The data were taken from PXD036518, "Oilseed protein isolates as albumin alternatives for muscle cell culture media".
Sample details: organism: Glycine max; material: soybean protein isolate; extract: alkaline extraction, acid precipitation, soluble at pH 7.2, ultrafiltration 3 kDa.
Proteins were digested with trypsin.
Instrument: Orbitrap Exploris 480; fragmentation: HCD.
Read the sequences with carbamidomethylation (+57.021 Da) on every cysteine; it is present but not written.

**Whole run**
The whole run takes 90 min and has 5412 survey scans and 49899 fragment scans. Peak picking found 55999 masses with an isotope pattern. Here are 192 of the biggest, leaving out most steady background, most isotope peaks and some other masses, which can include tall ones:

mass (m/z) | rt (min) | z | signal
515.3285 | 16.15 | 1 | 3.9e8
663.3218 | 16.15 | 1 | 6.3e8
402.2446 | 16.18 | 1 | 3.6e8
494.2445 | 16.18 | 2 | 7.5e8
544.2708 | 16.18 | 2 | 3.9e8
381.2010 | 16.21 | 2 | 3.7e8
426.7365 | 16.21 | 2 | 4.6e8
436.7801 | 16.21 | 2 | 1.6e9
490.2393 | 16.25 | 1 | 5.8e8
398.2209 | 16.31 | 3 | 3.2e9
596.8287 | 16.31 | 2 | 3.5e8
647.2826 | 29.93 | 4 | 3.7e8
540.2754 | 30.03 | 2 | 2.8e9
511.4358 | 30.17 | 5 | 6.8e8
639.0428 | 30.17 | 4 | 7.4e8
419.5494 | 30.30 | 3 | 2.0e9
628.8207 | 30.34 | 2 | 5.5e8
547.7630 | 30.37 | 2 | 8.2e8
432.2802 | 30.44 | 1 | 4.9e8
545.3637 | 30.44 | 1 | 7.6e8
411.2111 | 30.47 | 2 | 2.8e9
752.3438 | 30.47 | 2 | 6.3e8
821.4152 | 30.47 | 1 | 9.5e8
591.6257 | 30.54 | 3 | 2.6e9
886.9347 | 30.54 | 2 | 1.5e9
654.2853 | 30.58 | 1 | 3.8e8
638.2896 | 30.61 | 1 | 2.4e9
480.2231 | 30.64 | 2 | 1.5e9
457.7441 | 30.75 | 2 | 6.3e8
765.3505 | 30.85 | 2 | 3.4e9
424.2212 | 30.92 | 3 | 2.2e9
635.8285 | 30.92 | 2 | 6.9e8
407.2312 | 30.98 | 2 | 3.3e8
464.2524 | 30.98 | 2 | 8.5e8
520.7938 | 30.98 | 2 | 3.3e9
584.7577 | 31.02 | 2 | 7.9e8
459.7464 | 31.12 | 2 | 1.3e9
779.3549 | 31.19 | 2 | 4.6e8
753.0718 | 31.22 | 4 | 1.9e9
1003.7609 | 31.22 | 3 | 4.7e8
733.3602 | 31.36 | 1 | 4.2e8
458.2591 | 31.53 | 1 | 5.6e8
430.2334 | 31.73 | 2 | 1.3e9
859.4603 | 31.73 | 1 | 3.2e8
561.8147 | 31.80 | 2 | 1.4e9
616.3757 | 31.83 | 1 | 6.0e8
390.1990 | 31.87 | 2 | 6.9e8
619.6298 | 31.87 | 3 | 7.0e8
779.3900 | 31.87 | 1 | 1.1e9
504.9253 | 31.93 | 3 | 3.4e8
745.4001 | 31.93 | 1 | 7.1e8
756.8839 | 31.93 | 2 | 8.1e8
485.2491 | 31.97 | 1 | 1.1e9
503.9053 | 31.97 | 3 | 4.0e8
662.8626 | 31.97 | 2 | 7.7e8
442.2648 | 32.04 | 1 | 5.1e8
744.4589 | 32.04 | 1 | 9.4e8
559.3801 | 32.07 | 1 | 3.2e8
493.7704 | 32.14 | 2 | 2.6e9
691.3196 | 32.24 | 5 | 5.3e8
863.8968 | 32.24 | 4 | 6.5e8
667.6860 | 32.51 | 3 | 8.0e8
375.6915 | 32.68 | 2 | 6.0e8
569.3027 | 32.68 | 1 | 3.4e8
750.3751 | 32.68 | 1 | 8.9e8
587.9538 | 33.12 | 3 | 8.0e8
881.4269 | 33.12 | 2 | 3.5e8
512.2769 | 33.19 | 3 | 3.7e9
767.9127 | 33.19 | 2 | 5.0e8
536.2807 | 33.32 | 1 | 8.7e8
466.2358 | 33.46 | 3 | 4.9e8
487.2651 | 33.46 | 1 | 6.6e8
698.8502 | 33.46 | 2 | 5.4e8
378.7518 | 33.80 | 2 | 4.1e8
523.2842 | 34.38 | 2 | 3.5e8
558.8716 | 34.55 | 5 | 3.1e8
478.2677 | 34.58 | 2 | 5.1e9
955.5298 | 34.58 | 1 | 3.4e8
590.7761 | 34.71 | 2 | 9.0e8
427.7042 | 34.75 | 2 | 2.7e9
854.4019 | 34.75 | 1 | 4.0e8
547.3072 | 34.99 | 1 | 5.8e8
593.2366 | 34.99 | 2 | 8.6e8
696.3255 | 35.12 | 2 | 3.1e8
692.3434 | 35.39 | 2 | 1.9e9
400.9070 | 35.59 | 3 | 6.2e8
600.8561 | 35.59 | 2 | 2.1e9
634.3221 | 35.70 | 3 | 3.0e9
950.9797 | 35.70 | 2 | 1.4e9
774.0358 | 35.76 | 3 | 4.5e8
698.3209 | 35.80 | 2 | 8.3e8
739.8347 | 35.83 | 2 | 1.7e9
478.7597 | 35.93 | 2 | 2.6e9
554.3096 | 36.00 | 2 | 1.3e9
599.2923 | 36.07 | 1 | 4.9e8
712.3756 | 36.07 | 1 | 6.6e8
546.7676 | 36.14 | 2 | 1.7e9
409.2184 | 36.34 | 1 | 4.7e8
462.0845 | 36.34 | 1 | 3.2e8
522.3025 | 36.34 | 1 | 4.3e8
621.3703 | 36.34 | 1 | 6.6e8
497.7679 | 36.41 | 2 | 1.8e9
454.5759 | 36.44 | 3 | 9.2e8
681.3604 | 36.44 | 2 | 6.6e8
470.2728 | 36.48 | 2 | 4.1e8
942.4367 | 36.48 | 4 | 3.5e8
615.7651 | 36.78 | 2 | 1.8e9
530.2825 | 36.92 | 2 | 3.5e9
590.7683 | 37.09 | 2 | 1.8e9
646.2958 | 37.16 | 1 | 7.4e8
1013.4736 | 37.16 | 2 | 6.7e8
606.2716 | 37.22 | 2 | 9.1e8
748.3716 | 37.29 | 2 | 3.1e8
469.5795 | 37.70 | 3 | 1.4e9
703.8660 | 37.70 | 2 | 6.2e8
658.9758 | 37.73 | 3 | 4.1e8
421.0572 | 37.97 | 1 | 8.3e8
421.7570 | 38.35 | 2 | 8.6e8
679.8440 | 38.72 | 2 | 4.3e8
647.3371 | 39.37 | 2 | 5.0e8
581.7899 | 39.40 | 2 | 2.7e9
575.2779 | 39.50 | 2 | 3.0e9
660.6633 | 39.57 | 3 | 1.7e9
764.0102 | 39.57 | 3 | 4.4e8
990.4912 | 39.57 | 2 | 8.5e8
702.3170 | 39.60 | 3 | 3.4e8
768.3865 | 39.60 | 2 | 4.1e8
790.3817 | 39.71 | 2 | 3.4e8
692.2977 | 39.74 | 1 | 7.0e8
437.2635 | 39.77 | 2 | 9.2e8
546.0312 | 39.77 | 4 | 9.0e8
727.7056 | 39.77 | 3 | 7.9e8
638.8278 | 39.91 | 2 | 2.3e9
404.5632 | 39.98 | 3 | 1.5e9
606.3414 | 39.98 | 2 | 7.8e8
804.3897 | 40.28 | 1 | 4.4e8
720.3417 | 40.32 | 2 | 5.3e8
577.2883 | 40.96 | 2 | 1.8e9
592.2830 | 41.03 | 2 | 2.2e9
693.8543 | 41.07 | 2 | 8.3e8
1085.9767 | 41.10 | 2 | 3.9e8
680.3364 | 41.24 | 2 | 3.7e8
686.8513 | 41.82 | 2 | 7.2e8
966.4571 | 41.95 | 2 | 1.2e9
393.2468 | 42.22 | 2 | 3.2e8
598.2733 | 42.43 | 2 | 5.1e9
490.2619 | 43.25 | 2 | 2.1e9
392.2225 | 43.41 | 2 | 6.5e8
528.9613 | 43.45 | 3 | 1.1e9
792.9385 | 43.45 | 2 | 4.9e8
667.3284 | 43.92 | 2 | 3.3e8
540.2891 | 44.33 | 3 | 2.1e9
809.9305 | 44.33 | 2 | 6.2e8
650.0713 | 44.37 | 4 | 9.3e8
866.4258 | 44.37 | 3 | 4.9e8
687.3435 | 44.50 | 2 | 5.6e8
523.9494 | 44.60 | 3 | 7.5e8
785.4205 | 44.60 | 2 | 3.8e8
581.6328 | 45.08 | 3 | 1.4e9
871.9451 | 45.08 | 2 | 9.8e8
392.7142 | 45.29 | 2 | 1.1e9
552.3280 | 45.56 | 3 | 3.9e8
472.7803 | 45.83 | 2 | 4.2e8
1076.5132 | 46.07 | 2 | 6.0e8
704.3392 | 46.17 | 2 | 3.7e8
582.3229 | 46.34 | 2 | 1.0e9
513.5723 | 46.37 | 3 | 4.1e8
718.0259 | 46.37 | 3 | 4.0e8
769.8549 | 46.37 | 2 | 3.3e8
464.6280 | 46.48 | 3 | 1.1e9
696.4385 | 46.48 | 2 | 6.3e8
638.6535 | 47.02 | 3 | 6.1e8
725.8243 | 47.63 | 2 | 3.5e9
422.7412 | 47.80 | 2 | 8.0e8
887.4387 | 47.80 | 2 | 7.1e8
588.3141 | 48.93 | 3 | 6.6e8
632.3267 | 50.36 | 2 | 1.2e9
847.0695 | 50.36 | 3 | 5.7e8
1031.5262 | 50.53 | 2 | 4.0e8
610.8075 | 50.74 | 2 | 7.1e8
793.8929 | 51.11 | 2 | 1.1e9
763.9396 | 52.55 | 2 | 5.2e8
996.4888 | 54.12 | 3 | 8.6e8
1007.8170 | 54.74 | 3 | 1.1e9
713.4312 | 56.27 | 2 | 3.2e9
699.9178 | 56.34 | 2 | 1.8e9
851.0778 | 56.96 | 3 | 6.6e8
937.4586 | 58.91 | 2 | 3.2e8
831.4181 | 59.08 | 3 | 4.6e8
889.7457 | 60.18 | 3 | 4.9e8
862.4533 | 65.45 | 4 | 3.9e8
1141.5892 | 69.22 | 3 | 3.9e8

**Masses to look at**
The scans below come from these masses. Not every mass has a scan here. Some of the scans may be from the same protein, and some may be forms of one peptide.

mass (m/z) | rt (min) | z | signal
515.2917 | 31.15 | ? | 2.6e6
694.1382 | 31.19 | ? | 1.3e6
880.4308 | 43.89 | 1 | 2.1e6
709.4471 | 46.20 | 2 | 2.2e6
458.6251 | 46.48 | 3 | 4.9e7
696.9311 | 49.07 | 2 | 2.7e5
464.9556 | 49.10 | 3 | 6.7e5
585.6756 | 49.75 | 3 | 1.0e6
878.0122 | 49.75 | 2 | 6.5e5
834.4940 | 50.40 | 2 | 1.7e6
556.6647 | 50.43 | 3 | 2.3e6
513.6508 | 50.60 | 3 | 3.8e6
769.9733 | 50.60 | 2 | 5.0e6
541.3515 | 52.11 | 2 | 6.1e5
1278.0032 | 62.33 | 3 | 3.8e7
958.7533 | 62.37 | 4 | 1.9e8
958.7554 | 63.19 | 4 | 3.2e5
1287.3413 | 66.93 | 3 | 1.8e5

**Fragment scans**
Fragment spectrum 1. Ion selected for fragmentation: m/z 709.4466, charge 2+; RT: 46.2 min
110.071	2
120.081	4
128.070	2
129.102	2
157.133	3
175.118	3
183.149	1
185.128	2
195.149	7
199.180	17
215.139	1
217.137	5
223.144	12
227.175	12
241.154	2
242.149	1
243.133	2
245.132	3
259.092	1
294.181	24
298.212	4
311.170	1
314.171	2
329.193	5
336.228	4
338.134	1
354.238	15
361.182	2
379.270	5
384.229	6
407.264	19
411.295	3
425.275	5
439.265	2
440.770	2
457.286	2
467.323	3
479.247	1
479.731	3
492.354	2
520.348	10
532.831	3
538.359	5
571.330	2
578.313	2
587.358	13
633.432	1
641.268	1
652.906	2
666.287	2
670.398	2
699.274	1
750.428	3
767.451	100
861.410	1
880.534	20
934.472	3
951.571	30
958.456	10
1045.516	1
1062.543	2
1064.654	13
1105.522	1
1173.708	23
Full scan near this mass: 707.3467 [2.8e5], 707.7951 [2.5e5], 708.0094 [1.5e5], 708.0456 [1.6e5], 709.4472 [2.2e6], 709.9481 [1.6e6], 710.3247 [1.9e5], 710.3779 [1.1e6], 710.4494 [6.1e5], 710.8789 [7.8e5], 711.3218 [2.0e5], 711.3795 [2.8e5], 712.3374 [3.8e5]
Fragment matches: none made
Ranked matches: no confident match

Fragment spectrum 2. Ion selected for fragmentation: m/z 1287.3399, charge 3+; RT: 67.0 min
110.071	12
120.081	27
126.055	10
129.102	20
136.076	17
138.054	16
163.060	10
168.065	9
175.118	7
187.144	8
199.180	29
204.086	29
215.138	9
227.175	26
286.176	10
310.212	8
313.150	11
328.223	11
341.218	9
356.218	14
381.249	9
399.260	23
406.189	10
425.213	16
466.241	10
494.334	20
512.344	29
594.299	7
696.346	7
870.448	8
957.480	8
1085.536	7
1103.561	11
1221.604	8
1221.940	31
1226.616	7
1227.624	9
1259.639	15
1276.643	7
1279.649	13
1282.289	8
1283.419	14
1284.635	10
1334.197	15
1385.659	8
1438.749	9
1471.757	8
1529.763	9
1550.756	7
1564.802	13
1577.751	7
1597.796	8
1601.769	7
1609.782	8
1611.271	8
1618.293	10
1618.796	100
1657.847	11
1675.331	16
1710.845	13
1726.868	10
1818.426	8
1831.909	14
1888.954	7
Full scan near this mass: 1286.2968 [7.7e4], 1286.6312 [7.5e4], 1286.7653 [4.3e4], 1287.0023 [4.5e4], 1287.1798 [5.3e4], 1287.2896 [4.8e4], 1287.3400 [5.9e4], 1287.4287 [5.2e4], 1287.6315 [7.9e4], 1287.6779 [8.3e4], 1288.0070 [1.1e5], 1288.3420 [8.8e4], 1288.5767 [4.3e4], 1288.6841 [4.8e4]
Fragment matches:
175.118: y1
466.241: y4
594.299: y5
870.448: y7
957.480: y8
1085.536: y9
1284.635: y11
1601.769: y14
1618.293: y28^2
227.175: b2
328.223: b3
512.344: b5
1609.782: y28-NH3^2
310.212: b3-H2O
494.334: b5-H2O
199.180: a2
286.176: int TLA
381.249: int AIPV
399.260: int ITLA
425.213: int NK(+27.99)PG
120.081: Imm-F
136.076: Imm-Y
Ranked matches:
1) LITLAIPVNK(+27.99)PGRFESFFLSSTEAQQSYLQGFSR (speculative)
Source protein: Beta-conglycinin alpha subunit 1 (CG-3, P0DO16), if the peptide is right

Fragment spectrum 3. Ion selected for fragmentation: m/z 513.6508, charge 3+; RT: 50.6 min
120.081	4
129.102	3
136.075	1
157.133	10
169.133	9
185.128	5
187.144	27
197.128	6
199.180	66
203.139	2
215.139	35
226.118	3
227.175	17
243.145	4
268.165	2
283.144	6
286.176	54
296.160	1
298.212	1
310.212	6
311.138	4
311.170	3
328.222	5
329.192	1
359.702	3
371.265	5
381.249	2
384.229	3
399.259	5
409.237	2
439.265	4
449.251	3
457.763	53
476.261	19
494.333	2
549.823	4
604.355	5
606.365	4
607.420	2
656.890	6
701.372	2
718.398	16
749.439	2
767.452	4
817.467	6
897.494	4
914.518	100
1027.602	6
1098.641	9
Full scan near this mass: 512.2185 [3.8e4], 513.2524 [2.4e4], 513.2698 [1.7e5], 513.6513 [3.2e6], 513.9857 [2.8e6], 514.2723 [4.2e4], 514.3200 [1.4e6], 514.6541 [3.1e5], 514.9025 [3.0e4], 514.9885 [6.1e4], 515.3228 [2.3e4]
Fragment matches:
476.261: y4
604.355: y5
718.398: y6
359.702: y6^2
817.467: y7
409.237: y7^2
914.518: y8
457.763: y8^2
1027.602: y9
1098.641: y10
549.823: y10^2
606.365: y11^2
656.890: y12^2
227.175: b2
328.222: b3
701.372: y6-NH3
897.494: y8-NH3
449.251: y8-NH3^2
310.212: b3-H2O
494.333: b5-H2O
607.420: b6-H2O
199.180: a2
157.133: int LA-CO
169.133: int PV-CO
185.128: int LA
187.144: int IT-CO
197.128: int PV
215.139: int IT
243.145: int NK
268.165: int TLA-H2O
286.176: int TLA
298.212: int LAI
311.170: int PVN
381.249: int AIPV
399.259: int ITLA
439.265: int PVNK
120.081: Imm-F
Ranked matches:
1) LITLAIPVNKPGRF (firm)
Source protein: Beta-conglycinin alpha subunit 1 (CG-3, P0DO16)

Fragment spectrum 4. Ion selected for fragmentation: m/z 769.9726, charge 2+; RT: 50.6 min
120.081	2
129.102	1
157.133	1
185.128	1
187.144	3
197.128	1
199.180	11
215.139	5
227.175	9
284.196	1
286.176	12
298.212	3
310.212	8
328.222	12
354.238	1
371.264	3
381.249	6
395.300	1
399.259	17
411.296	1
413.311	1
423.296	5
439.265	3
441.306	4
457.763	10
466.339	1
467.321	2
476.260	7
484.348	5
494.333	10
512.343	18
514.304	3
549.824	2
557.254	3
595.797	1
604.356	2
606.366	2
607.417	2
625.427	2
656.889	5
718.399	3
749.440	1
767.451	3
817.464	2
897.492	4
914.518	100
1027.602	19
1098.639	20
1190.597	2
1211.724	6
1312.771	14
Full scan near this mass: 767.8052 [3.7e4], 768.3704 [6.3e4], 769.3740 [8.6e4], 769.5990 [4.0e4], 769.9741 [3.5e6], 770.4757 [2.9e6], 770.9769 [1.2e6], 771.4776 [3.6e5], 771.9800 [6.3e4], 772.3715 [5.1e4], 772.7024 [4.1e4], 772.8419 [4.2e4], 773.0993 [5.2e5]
Same neutral mass as scan 3, in a different charge state and at about the same time. Shared peaks include that scan's y7, y8, y8^2, y9, y10, y10^2, y11^2 and y12^2.
Fragment matches:
476.260: y4
604.356: y5
718.399: y6
817.464: y7
914.518: y8
457.763: y8^2
1027.602: y9
514.304: y9^2
1098.639: y10
549.824: y10^2
1211.724: y11
606.366: y11^2
1312.771: y12
656.889: y12^2
227.175: b2
328.222: b3
441.306: b4
512.343: b5
625.427: b6
897.492: y8-NH3
310.212: b3-H2O
423.296: b4-H2O
494.333: b5-H2O
607.417: b6-H2O
199.180: a2
413.311: a4
484.348: a5
157.133: int LA-CO
185.128: int LA
187.144: int IT-CO
197.128: int PV
215.139: int IT
286.176: int TLA
298.212: int LAI
381.249: int AIPV
399.259: int ITLA
439.265: int PVNK
120.081: Imm-F
Ranked matches:
1) LITLAIPVNKPGRF (firm)
Source protein: Beta-conglycinin alpha subunit 1 (CG-3, P0DO16)

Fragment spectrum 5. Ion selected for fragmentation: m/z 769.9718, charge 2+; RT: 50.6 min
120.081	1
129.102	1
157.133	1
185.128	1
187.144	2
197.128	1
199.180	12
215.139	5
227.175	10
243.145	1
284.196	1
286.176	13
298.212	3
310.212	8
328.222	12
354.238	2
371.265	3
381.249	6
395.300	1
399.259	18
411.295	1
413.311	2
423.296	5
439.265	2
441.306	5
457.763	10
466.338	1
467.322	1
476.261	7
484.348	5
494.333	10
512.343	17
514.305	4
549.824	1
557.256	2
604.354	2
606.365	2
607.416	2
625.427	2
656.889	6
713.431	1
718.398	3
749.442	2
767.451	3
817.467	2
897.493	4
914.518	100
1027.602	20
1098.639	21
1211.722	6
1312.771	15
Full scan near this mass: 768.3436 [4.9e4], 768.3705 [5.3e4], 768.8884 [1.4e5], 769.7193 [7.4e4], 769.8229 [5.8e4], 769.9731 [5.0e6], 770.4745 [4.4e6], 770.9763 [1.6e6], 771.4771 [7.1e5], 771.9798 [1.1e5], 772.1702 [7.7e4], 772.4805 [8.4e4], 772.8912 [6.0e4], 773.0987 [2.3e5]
The same neutral mass as scan 3, at another charge and at about the same time. The peaks in common include that scan's y7, y8, y8^2, y9, y10, y10^2, y11^2 and y12^2.
Fragment matches:
476.261: y4
604.354: y5
718.398: y6
817.467: y7
914.518: y8
457.763: y8^2
1027.602: y9
514.305: y9^2
1098.639: y10
549.824: y10^2
1211.722: y11
606.365: y11^2
1312.771: y12
656.889: y12^2
713.431: y13^2
227.175: b2
328.222: b3
441.306: b4
512.343: b5
625.427: b6
897.493: y8-NH3
310.212: b3-H2O
423.296: b4-H2O
494.333: b5-H2O
607.416: b6-H2O
199.180: a2
413.311: a4
484.348: a5
157.133: int LA-CO
185.128: int LA
187.144: int IT-CO
197.128: int PV
215.139: int IT
243.145: int NK
286.176: int TLA
298.212: int LAI
381.249: int AIPV
399.259: int ITLA
439.265: int PVNK
120.081: Imm-F
Ranked matches:
1) LITLAIPVNKPGRF (firm)
Source protein: Beta-conglycinin alpha subunit 1 (CG-3, P0DO16)

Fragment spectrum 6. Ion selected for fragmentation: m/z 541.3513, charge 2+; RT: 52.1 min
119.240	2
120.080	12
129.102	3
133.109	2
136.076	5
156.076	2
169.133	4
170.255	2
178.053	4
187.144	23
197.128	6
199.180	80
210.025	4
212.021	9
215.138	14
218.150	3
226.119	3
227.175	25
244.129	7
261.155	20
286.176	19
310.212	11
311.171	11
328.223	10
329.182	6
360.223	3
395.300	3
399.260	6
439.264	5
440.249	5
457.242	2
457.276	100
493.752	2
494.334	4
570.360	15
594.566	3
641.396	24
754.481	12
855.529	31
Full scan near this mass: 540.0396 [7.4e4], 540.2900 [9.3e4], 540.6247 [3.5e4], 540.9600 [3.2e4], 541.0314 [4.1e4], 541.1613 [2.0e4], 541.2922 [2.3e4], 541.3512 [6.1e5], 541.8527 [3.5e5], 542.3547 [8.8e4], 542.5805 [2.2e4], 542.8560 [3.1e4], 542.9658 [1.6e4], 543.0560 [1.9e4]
Compared with scan 5, this peptide measures about 457.24 Da lighter. Recurring here: that scan's b2 and b3. Moved by the same mass: scan 5's y6 to 261.155 (y2 here), y7 to 360.223 (y3 here), y8 to 457.276 (y4 here), y9 to 570.360 (y5 here), y10 to 641.396 (y6 here).
Fragment matches:
261.155: y2
360.223: y3
457.276: y4
570.360: y5
641.396: y6
754.481: y7
855.529: y8
227.175: b2
328.223: b3
129.102: y1-H2O
244.129: y2-NH3
439.264: y4-H2O
440.249: y4-NH3
310.212: b3-H2O
494.334: b5-H2O
199.180: a2
169.133: int PV-CO
187.144: int IT-CO
197.128: int PV
215.138: int IT
286.176: int TLA
311.171: int PVN
399.260: int ITLA
Ranked matches:
1) LITLAIPVNK (firm)
Source protein: Beta-conglycinin alpha subunit 1 (CG-3, P0DO16)

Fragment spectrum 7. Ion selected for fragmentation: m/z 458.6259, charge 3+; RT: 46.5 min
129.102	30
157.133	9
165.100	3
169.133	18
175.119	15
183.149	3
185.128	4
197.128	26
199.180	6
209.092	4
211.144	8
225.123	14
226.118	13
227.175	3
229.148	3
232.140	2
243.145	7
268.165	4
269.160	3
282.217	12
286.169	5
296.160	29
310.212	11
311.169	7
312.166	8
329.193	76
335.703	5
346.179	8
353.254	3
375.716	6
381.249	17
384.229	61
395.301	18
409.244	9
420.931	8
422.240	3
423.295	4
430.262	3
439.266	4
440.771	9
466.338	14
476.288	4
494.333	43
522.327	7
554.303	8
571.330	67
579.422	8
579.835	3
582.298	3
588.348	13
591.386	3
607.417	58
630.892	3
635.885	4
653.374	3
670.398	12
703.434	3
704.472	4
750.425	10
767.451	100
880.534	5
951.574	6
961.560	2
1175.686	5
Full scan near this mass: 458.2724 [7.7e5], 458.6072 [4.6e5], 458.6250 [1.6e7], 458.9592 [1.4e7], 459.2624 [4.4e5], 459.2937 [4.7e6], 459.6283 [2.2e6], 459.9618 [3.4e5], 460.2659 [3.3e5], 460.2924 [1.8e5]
Fragment matches:
175.119: y1
232.140: y2
329.193: y3
165.100: y3^2
229.148: y4^2
571.330: y5
286.169: y5^2
670.398: y6
335.703: y6^2
767.451: y7
384.229: y7^2
880.534: y8
440.771: y8^2
951.574: y9
476.288: y9^2
630.892: y12^2
420.931: y12^3
227.175: b2
310.212: b3
423.295: b4
494.333: b5
607.417: b6
704.472: b7
312.166: y3-NH3
554.303: y5-NH3
653.374: y6-NH3
750.425: y7-NH3
375.716: y7-NH3^2
199.180: a2
282.217: a3
395.301: a4
466.338: a5
579.422: a6
157.133: int LA-CO
169.133: int IT(-18.01)-CO
183.149: int IP-CO
185.128: int LA
197.128: int IT(-18.01)
211.144: int IP
243.145: int NK
268.165: int T(-18.01)LA
311.169: int PVN
381.249: int IT(-18.01)LA
439.266: int PVNK
Ranked matches:
1) LIT(-18.01)LAIPVNKPGR (good)
Source protein: Beta-conglycinin alpha subunit 1 (CG-3, P0DO16)

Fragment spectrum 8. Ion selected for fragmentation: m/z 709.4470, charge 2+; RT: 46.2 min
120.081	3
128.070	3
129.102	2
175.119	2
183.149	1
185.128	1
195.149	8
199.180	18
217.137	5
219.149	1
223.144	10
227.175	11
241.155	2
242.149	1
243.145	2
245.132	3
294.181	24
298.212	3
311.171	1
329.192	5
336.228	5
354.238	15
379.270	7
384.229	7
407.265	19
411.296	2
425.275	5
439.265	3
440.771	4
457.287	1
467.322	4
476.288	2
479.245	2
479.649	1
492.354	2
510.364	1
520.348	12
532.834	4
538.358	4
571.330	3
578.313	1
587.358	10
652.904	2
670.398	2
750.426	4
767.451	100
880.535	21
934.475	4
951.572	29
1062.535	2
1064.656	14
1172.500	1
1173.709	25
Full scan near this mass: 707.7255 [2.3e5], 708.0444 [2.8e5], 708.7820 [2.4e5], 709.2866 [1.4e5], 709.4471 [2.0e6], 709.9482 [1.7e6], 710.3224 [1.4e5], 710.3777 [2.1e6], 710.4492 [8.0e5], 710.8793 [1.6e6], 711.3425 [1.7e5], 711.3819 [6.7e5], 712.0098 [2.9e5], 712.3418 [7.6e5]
Fragment matches: none made
Ranked matches: none found

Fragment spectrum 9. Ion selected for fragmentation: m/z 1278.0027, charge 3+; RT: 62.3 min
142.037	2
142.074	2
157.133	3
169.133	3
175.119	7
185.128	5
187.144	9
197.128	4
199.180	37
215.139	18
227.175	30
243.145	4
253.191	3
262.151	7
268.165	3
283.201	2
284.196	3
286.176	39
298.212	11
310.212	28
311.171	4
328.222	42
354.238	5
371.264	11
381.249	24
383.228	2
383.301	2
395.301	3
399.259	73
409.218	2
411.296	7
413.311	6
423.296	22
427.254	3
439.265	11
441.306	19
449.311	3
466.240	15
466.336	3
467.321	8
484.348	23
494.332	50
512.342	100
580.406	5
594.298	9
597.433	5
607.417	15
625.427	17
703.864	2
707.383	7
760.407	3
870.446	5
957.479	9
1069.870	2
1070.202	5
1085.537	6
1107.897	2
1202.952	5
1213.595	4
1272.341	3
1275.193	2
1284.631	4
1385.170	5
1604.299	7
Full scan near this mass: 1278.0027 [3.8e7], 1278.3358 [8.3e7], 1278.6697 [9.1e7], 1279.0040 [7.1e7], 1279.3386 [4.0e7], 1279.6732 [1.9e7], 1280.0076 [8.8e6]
Relative to scan 4, the neutral mass is about 2293.06 Da heavier. Shared peaks include scan 4's b2, b3, b4, b5 and b6. Shifted by that mass, divided by the ion's charge: that scan's y8^2 to 1604.299 (y28^2 here).
Fragment matches:
175.119: y1
262.151: y2
409.218: y3
466.240: y4
594.298: y5
707.383: y6
870.446: y7
957.479: y8
1085.537: y9
1213.595: y10
1284.631: y11
1385.170: y24^2
1604.299: y28^2
227.175: b2
328.222: b3
441.306: b4
512.342: b5
625.427: b6
310.212: b3-H2O
423.296: b4-H2O
494.332: b5-H2O
607.417: b6-H2O
199.180: a2
413.311: a4
484.348: a5
597.433: a6
1272.341: p-NH3^3
157.133: int LA-CO
169.133: int PV-CO
185.128: int LA
187.144: int IT-CO
197.128: int PV
215.139: int IT
243.145: int NK
268.165: int TLA-H2O
286.176: int TLA
298.212: int LAI
311.171: int PVN
381.249: int AIPV
399.259: int ITLA
439.265: int PVNK
Ranked matches:
1) LITLAIPVNKPGRFESFFLSSTEAQQSYLQGFSR (firm)
Source protein: Beta-conglycinin alpha subunit 1 (CG-3, P0DO16)

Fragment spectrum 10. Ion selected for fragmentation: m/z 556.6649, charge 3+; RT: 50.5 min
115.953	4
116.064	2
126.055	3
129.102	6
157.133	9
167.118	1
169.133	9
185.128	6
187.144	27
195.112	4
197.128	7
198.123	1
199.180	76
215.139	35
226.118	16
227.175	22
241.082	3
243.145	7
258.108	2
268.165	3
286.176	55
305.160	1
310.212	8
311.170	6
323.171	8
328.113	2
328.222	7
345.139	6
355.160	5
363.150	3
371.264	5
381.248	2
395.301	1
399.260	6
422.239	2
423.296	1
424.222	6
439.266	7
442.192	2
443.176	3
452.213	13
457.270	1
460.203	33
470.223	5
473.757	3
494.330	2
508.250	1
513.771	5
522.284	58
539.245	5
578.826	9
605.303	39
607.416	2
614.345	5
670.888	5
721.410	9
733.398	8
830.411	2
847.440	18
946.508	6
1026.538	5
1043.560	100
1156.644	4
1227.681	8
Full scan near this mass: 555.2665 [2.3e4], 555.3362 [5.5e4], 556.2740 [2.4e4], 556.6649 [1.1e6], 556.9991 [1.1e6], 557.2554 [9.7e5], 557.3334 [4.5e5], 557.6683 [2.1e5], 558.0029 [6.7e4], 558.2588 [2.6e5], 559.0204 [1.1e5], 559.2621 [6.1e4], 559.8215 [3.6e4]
Compared with scan 4, the neutral mass is about 129.04 Da heavier. The peaks in common include scan 4's b2 and b3. Shifted by that mass: scan 4's y4 to 605.303 (y5 here), y5 to 733.398 (y6 here), y6 to 847.440 (y7 here), y7 to 946.508 (y8 here), y8 to 1043.560 (y9 here).
Fragment matches:
226.118: y3^2
508.250: y4
605.303: y5
733.398: y6
847.440: y7
424.222: y7^2
946.508: y8
473.757: y8^2
1043.560: y9
522.284: y9^2
1156.644: y10
578.826: y10^2
1227.681: y11
614.345: y11^2
670.888: y12^2
721.410: y13^2
227.175: b2
328.222: b3
830.411: y7-NH3
1026.538: y9-NH3
513.771: y9-NH3^2
310.212: b3-H2O
423.296: b4-H2O
494.330: b5-H2O
607.416: b6-H2O
199.180: a2
157.133: int LA-CO
169.133: int PV-CO
185.128: int LA
187.144: int IT-CO
197.128: int PV
215.139: int IT
243.145: int NK
268.165: int TLA-H2O
286.176: int TLA
311.170: int PVN
381.248: int AIPV
399.260: int ITLA
439.266: int PVNK
Ranked matches:
1) LITLAIPVNKPGRFE (firm)
Source protein: Beta-conglycinin alpha subunit 1 (CG-3, P0DO16)

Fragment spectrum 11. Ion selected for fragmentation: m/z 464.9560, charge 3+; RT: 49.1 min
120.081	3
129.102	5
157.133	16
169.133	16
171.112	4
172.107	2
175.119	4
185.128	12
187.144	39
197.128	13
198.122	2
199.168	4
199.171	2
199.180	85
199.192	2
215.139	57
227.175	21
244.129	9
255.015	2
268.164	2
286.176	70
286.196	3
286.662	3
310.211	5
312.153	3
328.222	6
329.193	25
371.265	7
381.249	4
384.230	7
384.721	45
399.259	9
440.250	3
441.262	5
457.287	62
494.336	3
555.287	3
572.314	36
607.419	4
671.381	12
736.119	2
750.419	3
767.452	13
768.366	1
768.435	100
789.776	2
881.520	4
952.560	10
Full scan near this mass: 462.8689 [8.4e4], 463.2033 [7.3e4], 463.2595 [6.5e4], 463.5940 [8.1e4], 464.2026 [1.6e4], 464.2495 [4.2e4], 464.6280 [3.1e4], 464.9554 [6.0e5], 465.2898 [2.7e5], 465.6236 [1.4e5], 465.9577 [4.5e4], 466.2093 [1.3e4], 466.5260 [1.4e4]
Compared with scan 7, this peptide measures about 18.99 Da heavier. The peaks in common include that scan's b2, y1 and y3.
Fragment matches:
175.119: y1
329.193: y3
457.287: y4
572.314: y5
286.662: y5^2
671.381: y6
768.435: y7
384.721: y7^2
881.520: y8
441.262: y8^2
952.560: y9
227.175: b2
328.222: b3
555.287: y5-NH3
310.211: b3-H2O
494.336: b5-H2O
607.419: b6-H2O
199.180: a2
157.133: int LA-CO
169.133: int PV-CO
185.128: int LA
187.144: int IT-CO
197.128: int PV
215.139: int IT
244.129: int N(+0.98)K
268.164: int TLA-H2O
286.176: int TLA
312.153: int PVN(+0.98)
381.249: int AIPV
399.259: int ITLA
440.250: int PVN(+0.98)K
Ranked matches:
1) LITLAIPVN(+0.98)KPGR (firm)
Source protein: Beta-conglycinin alpha subunit 1 (CG-3, P0DO16)

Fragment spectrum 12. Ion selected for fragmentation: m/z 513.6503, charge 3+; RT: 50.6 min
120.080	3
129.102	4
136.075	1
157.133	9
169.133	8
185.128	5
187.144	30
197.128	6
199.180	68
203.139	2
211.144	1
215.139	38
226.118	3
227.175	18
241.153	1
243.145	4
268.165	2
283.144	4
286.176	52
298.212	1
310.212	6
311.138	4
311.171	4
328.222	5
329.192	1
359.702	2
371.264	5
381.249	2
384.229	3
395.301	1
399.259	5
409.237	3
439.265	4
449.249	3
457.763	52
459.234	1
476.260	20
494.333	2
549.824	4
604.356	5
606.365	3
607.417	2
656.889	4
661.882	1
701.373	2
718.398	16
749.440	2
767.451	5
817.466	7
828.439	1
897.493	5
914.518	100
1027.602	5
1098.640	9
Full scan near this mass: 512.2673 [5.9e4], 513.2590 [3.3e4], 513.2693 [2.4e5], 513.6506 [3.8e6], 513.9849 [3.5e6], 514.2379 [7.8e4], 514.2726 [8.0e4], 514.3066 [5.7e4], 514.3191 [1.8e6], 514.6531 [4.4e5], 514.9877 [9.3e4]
Same neutral mass as scan 5, at another charge and at about the same time. Recurring here: that scan's y7, y8, y8^2, y9, y10, y10^2, y11^2 and y12^2.
Fragment matches:
476.260: y4
604.356: y5
718.398: y6
359.702: y6^2
817.466: y7
409.237: y7^2
914.518: y8
457.763: y8^2
1027.602: y9
1098.640: y10
549.824: y10^2
606.365: y11^2
656.889: y12^2
227.175: b2
328.222: b3
459.234: y4-NH3
701.373: y6-NH3
897.493: y8-NH3
449.249: y8-NH3^2
310.212: b3-H2O
494.333: b5-H2O
607.417: b6-H2O
199.180: a2
157.133: int LA-CO
169.133: int PV-CO
185.128: int LA
187.144: int IT-CO
197.128: int PV
211.144: int IP
215.139: int IT
243.145: int NK
268.165: int TLA-H2O
286.176: int TLA
298.212: int LAI
311.171: int PVN
381.249: int AIPV
399.259: int ITLA
439.265: int PVNK
120.080: Imm-F
Ranked matches:
1) LITLAIPVNKPGRF (firm)
Source protein: Beta-conglycinin alpha subunit 1 (CG-3, P0DO16)

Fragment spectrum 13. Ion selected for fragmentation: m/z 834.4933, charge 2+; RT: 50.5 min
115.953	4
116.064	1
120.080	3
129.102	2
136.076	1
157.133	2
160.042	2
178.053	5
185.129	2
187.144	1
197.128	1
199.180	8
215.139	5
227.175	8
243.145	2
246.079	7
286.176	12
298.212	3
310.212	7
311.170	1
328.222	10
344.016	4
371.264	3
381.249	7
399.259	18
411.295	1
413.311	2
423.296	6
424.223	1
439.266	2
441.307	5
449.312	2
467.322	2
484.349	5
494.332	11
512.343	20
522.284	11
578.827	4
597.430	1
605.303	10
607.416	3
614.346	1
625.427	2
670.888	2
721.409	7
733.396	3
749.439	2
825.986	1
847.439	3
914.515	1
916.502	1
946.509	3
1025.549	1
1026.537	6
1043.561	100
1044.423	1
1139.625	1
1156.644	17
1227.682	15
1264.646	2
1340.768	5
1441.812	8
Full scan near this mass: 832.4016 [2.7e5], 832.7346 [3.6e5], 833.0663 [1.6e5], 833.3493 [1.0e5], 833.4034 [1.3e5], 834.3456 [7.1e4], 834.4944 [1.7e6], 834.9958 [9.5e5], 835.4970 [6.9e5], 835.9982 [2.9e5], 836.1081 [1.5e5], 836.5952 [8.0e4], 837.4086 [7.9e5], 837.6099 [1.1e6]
Same neutral mass as scan 10, in a different charge state and at about the same time. Shared peaks include that scan's y9, y9^2, y10, y10^2, y11, y11^2, y12^2 and y13^2.
Fragment matches:
605.303: y5
733.396: y6
847.439: y7
424.223: y7^2
946.509: y8
1043.561: y9
522.284: y9^2
1156.644: y10
578.827: y10^2
1227.682: y11
614.346: y11^2
1340.768: y12
670.888: y12^2
1441.812: y13
721.409: y13^2
227.175: b2
328.222: b3
441.307: b4
512.343: b5
625.427: b6
1025.549: y9-H2O
1026.537: y9-NH3
1139.625: y10-NH3
310.212: b3-H2O
423.296: b4-H2O
494.332: b5-H2O
607.416: b6-H2O
199.180: a2
413.311: a4
484.349: a5
597.430: a6
825.986: p-NH3^2
157.133: int LA-CO
185.129: int LA
187.144: int IT-CO
197.128: int PV
215.139: int IT
243.145: int NK
286.176: int TLA
298.212: int LAI
311.170: int PVN
381.249: int AIPV
399.259: int ITLA
439.266: int PVNK
120.080: Imm-F
Ranked matches:
1) LITLAIPVNKPGRFE (firm)
Source protein: Beta-conglycinin alpha subunit 1 (CG-3, P0DO16)

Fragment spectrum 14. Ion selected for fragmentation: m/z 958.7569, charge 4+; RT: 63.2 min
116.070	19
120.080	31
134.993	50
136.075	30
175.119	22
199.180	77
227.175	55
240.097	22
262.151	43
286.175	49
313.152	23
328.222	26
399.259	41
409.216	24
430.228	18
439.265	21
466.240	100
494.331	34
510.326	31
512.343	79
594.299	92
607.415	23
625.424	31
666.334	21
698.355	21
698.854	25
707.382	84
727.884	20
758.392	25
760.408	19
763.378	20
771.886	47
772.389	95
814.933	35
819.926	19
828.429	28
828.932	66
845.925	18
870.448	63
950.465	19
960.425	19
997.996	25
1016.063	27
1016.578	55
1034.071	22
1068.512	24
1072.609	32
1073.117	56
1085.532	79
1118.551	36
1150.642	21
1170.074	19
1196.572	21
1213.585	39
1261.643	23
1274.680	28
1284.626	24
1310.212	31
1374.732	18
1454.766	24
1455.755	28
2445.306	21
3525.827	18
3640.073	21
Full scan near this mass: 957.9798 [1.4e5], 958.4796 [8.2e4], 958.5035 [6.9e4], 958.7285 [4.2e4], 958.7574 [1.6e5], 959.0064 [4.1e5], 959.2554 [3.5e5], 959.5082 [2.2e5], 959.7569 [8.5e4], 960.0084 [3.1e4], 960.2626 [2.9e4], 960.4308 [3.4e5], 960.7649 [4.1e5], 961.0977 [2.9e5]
Same neutral mass as scan 9, in a different charge state. The peaks in common include that scan's y3, y4, y5, y6, y7, y9, y10 and y11.
Fragment matches:
175.119: y1
262.151: y2
409.216: y3
466.240: y4
594.299: y5
707.382: y6
870.448: y7
1085.532: y9
1213.585: y10
1284.626: y11
227.175: b2
328.222: b3
512.343: b5
625.424: b6
1016.063: b18^2
1072.609: b19^2
1274.680: b23^2
1310.212: b24^2
1068.512: y9-NH3
1196.572: y10-NH3
494.331: b5-H2O
607.415: b6-H2O
1150.642: b21-H2O^2
199.180: a2
286.175: int TLA
399.259: int ITLA
439.265: int PVNK
120.080: Imm-F
136.075: Imm-Y
1073.117: b19^2 13C
Ranked matches:
1) LITLAIPVNKPGRFESFFLSSTEAQQSYLQGFSR (good)
Source protein: Beta-conglycinin alpha subunit 1 (CG-3, P0DO16)

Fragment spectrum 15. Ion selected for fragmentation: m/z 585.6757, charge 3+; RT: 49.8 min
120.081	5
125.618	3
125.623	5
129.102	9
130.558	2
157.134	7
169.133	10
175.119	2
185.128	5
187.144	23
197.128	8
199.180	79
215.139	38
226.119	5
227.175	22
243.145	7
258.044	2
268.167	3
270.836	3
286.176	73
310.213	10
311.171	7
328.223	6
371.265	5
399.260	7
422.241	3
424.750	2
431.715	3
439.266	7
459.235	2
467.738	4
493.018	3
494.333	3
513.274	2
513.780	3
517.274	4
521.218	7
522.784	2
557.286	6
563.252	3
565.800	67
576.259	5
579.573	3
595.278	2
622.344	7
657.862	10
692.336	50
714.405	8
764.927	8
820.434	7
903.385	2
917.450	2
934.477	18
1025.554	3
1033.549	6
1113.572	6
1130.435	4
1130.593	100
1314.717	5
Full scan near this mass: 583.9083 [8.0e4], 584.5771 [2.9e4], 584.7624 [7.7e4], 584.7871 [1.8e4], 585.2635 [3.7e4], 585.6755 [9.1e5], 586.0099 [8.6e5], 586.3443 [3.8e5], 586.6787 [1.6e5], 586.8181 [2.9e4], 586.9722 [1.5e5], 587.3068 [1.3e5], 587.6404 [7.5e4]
Relative to scan 10, the neutral mass is about 87.03 Da heavier. Shared peaks include scan 10's b2 and b3. Shifted by that mass, divided by the ion's charge: that scan's y4 to 595.278 (y5 here), y5 to 692.336 (y6 here), y6 to 820.434 (y7 here), y7 to 934.477 (y8 here), y7^2 to 467.738 (y8^2 here).
Fragment matches:
595.278: y5
692.336: y6
820.434: y7
934.477: y8
467.738: y8^2
1033.549: y9
517.274: y9^2
1130.593: y10
565.800: y10^2
622.344: y11^2
1314.717: y12
657.862: y12^2
714.405: y13^2
764.927: y14^2
227.175: b2
328.223: b3
917.450: y8-NH3
1113.572: y10-NH3
557.286: y10-NH3^2
310.213: b3-H2O
494.333: b5-H2O
199.180: a2
157.134: int LA-CO
169.133: int PV-CO
185.128: int LA
187.144: int IT-CO
197.128: int PV
215.139: int IT
243.145: int NK
268.167: int TLA-H2O
286.176: int TLA
311.171: int PVN
399.260: int ITLA
439.266: int PVNK
120.081: Imm-F
Ranked matches:
1) LITLAIPVNKPGRFES (firm)
Source protein: Beta-conglycinin alpha subunit 1 (CG-3, P0DO16)

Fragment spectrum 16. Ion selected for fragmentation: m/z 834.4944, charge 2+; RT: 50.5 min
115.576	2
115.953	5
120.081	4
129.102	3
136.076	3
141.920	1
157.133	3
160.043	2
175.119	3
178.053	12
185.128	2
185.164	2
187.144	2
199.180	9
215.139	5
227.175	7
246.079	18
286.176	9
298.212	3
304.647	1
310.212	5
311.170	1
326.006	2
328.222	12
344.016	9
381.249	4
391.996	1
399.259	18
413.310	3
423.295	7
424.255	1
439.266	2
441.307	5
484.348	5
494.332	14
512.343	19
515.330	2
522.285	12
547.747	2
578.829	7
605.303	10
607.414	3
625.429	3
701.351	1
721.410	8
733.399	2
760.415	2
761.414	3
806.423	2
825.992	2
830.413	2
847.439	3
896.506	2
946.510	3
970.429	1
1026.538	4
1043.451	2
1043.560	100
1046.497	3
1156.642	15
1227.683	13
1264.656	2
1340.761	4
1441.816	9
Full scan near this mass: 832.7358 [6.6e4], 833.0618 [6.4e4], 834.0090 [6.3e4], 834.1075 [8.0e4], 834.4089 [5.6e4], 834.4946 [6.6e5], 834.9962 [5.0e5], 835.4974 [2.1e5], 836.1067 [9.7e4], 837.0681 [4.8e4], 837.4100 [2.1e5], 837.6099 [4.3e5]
Same neutral mass as scan 10, at another charge and at about the same time. Recurring here: scan 10's y7, y8, y9, y9^2, y10, y10^2, y11 and y13^2.
Fragment matches:
605.303: y5
733.399: y6
847.439: y7
946.510: y8
1043.560: y9
522.285: y9^2
1156.642: y10
578.829: y10^2
1227.683: y11
1340.761: y12
1441.816: y13
721.410: y13^2
227.175: b2
328.222: b3
441.307: b4
512.343: b5
625.429: b6
830.413: y7-NH3
1026.538: y9-NH3
310.212: b3-H2O
423.295: b4-H2O
494.332: b5-H2O
607.414: b6-H2O
199.180: a2
413.310: a4
484.348: a5
157.133: int LA-CO
185.128: int LA
187.144: int IT-CO
215.139: int IT
286.176: int TLA
298.212: int LAI
311.170: int PVN
381.249: int AIPV
399.259: int ITLA
424.255: int IPVN
439.266: int PVNK
120.081: Imm-F
Ranked matches:
1) LITLAIPVNKPGRFE (firm)
Source protein: Beta-conglycinin alpha subunit 1 (CG-3, P0DO16)

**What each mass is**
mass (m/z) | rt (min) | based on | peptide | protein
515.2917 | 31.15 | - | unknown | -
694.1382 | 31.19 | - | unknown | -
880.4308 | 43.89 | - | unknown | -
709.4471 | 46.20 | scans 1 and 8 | unknown | -
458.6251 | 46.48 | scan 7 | LIT(-18.01)LAIPVNKPGR | CG-3
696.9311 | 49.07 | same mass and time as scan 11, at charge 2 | LITLAIPVN(+0.98)KPGR | CG-3
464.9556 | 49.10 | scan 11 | LITLAIPVN(+0.98)KPGR | CG-3
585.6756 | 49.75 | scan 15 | LITLAIPVNKPGRFES | CG-3
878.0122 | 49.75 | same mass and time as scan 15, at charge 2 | LITLAIPVNKPGRFES | CG-3
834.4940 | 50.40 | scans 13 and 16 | LITLAIPVNKPGRFE | CG-3
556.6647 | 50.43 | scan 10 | LITLAIPVNKPGRFE | CG-3
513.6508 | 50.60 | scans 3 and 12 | LITLAIPVNKPGRF | CG-3
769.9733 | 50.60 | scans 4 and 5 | LITLAIPVNKPGRF | CG-3
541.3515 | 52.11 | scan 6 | LITLAIPVNK | CG-3
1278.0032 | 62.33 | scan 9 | LITLAIPVNKPGRFESFFLSSTEAQQSYLQGFSR | CG-3
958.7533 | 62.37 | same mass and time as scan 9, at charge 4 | LITLAIPVNKPGRFESFFLSSTEAQQSYLQGFSR | CG-3
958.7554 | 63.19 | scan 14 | LITLAIPVNKPGRFESFFLSSTEAQQSYLQGFSR | CG-3
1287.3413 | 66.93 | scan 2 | LITLAIPVNK(+27.99)PGRFESFFLSSTEAQQSYLQGFSR (only a guess) | CG-3, if the peptide is right

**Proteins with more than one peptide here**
- Scans 3, 4, 5, 6, 7, 9, 10, 11, 12, 13, 14, 15 and 16: 6 peptides of Beta-conglycinin alpha subunit 1 (CG-3, P0DO16). These scans cover residues 306-339 of its 605 residues. Scan 2 may belong here too.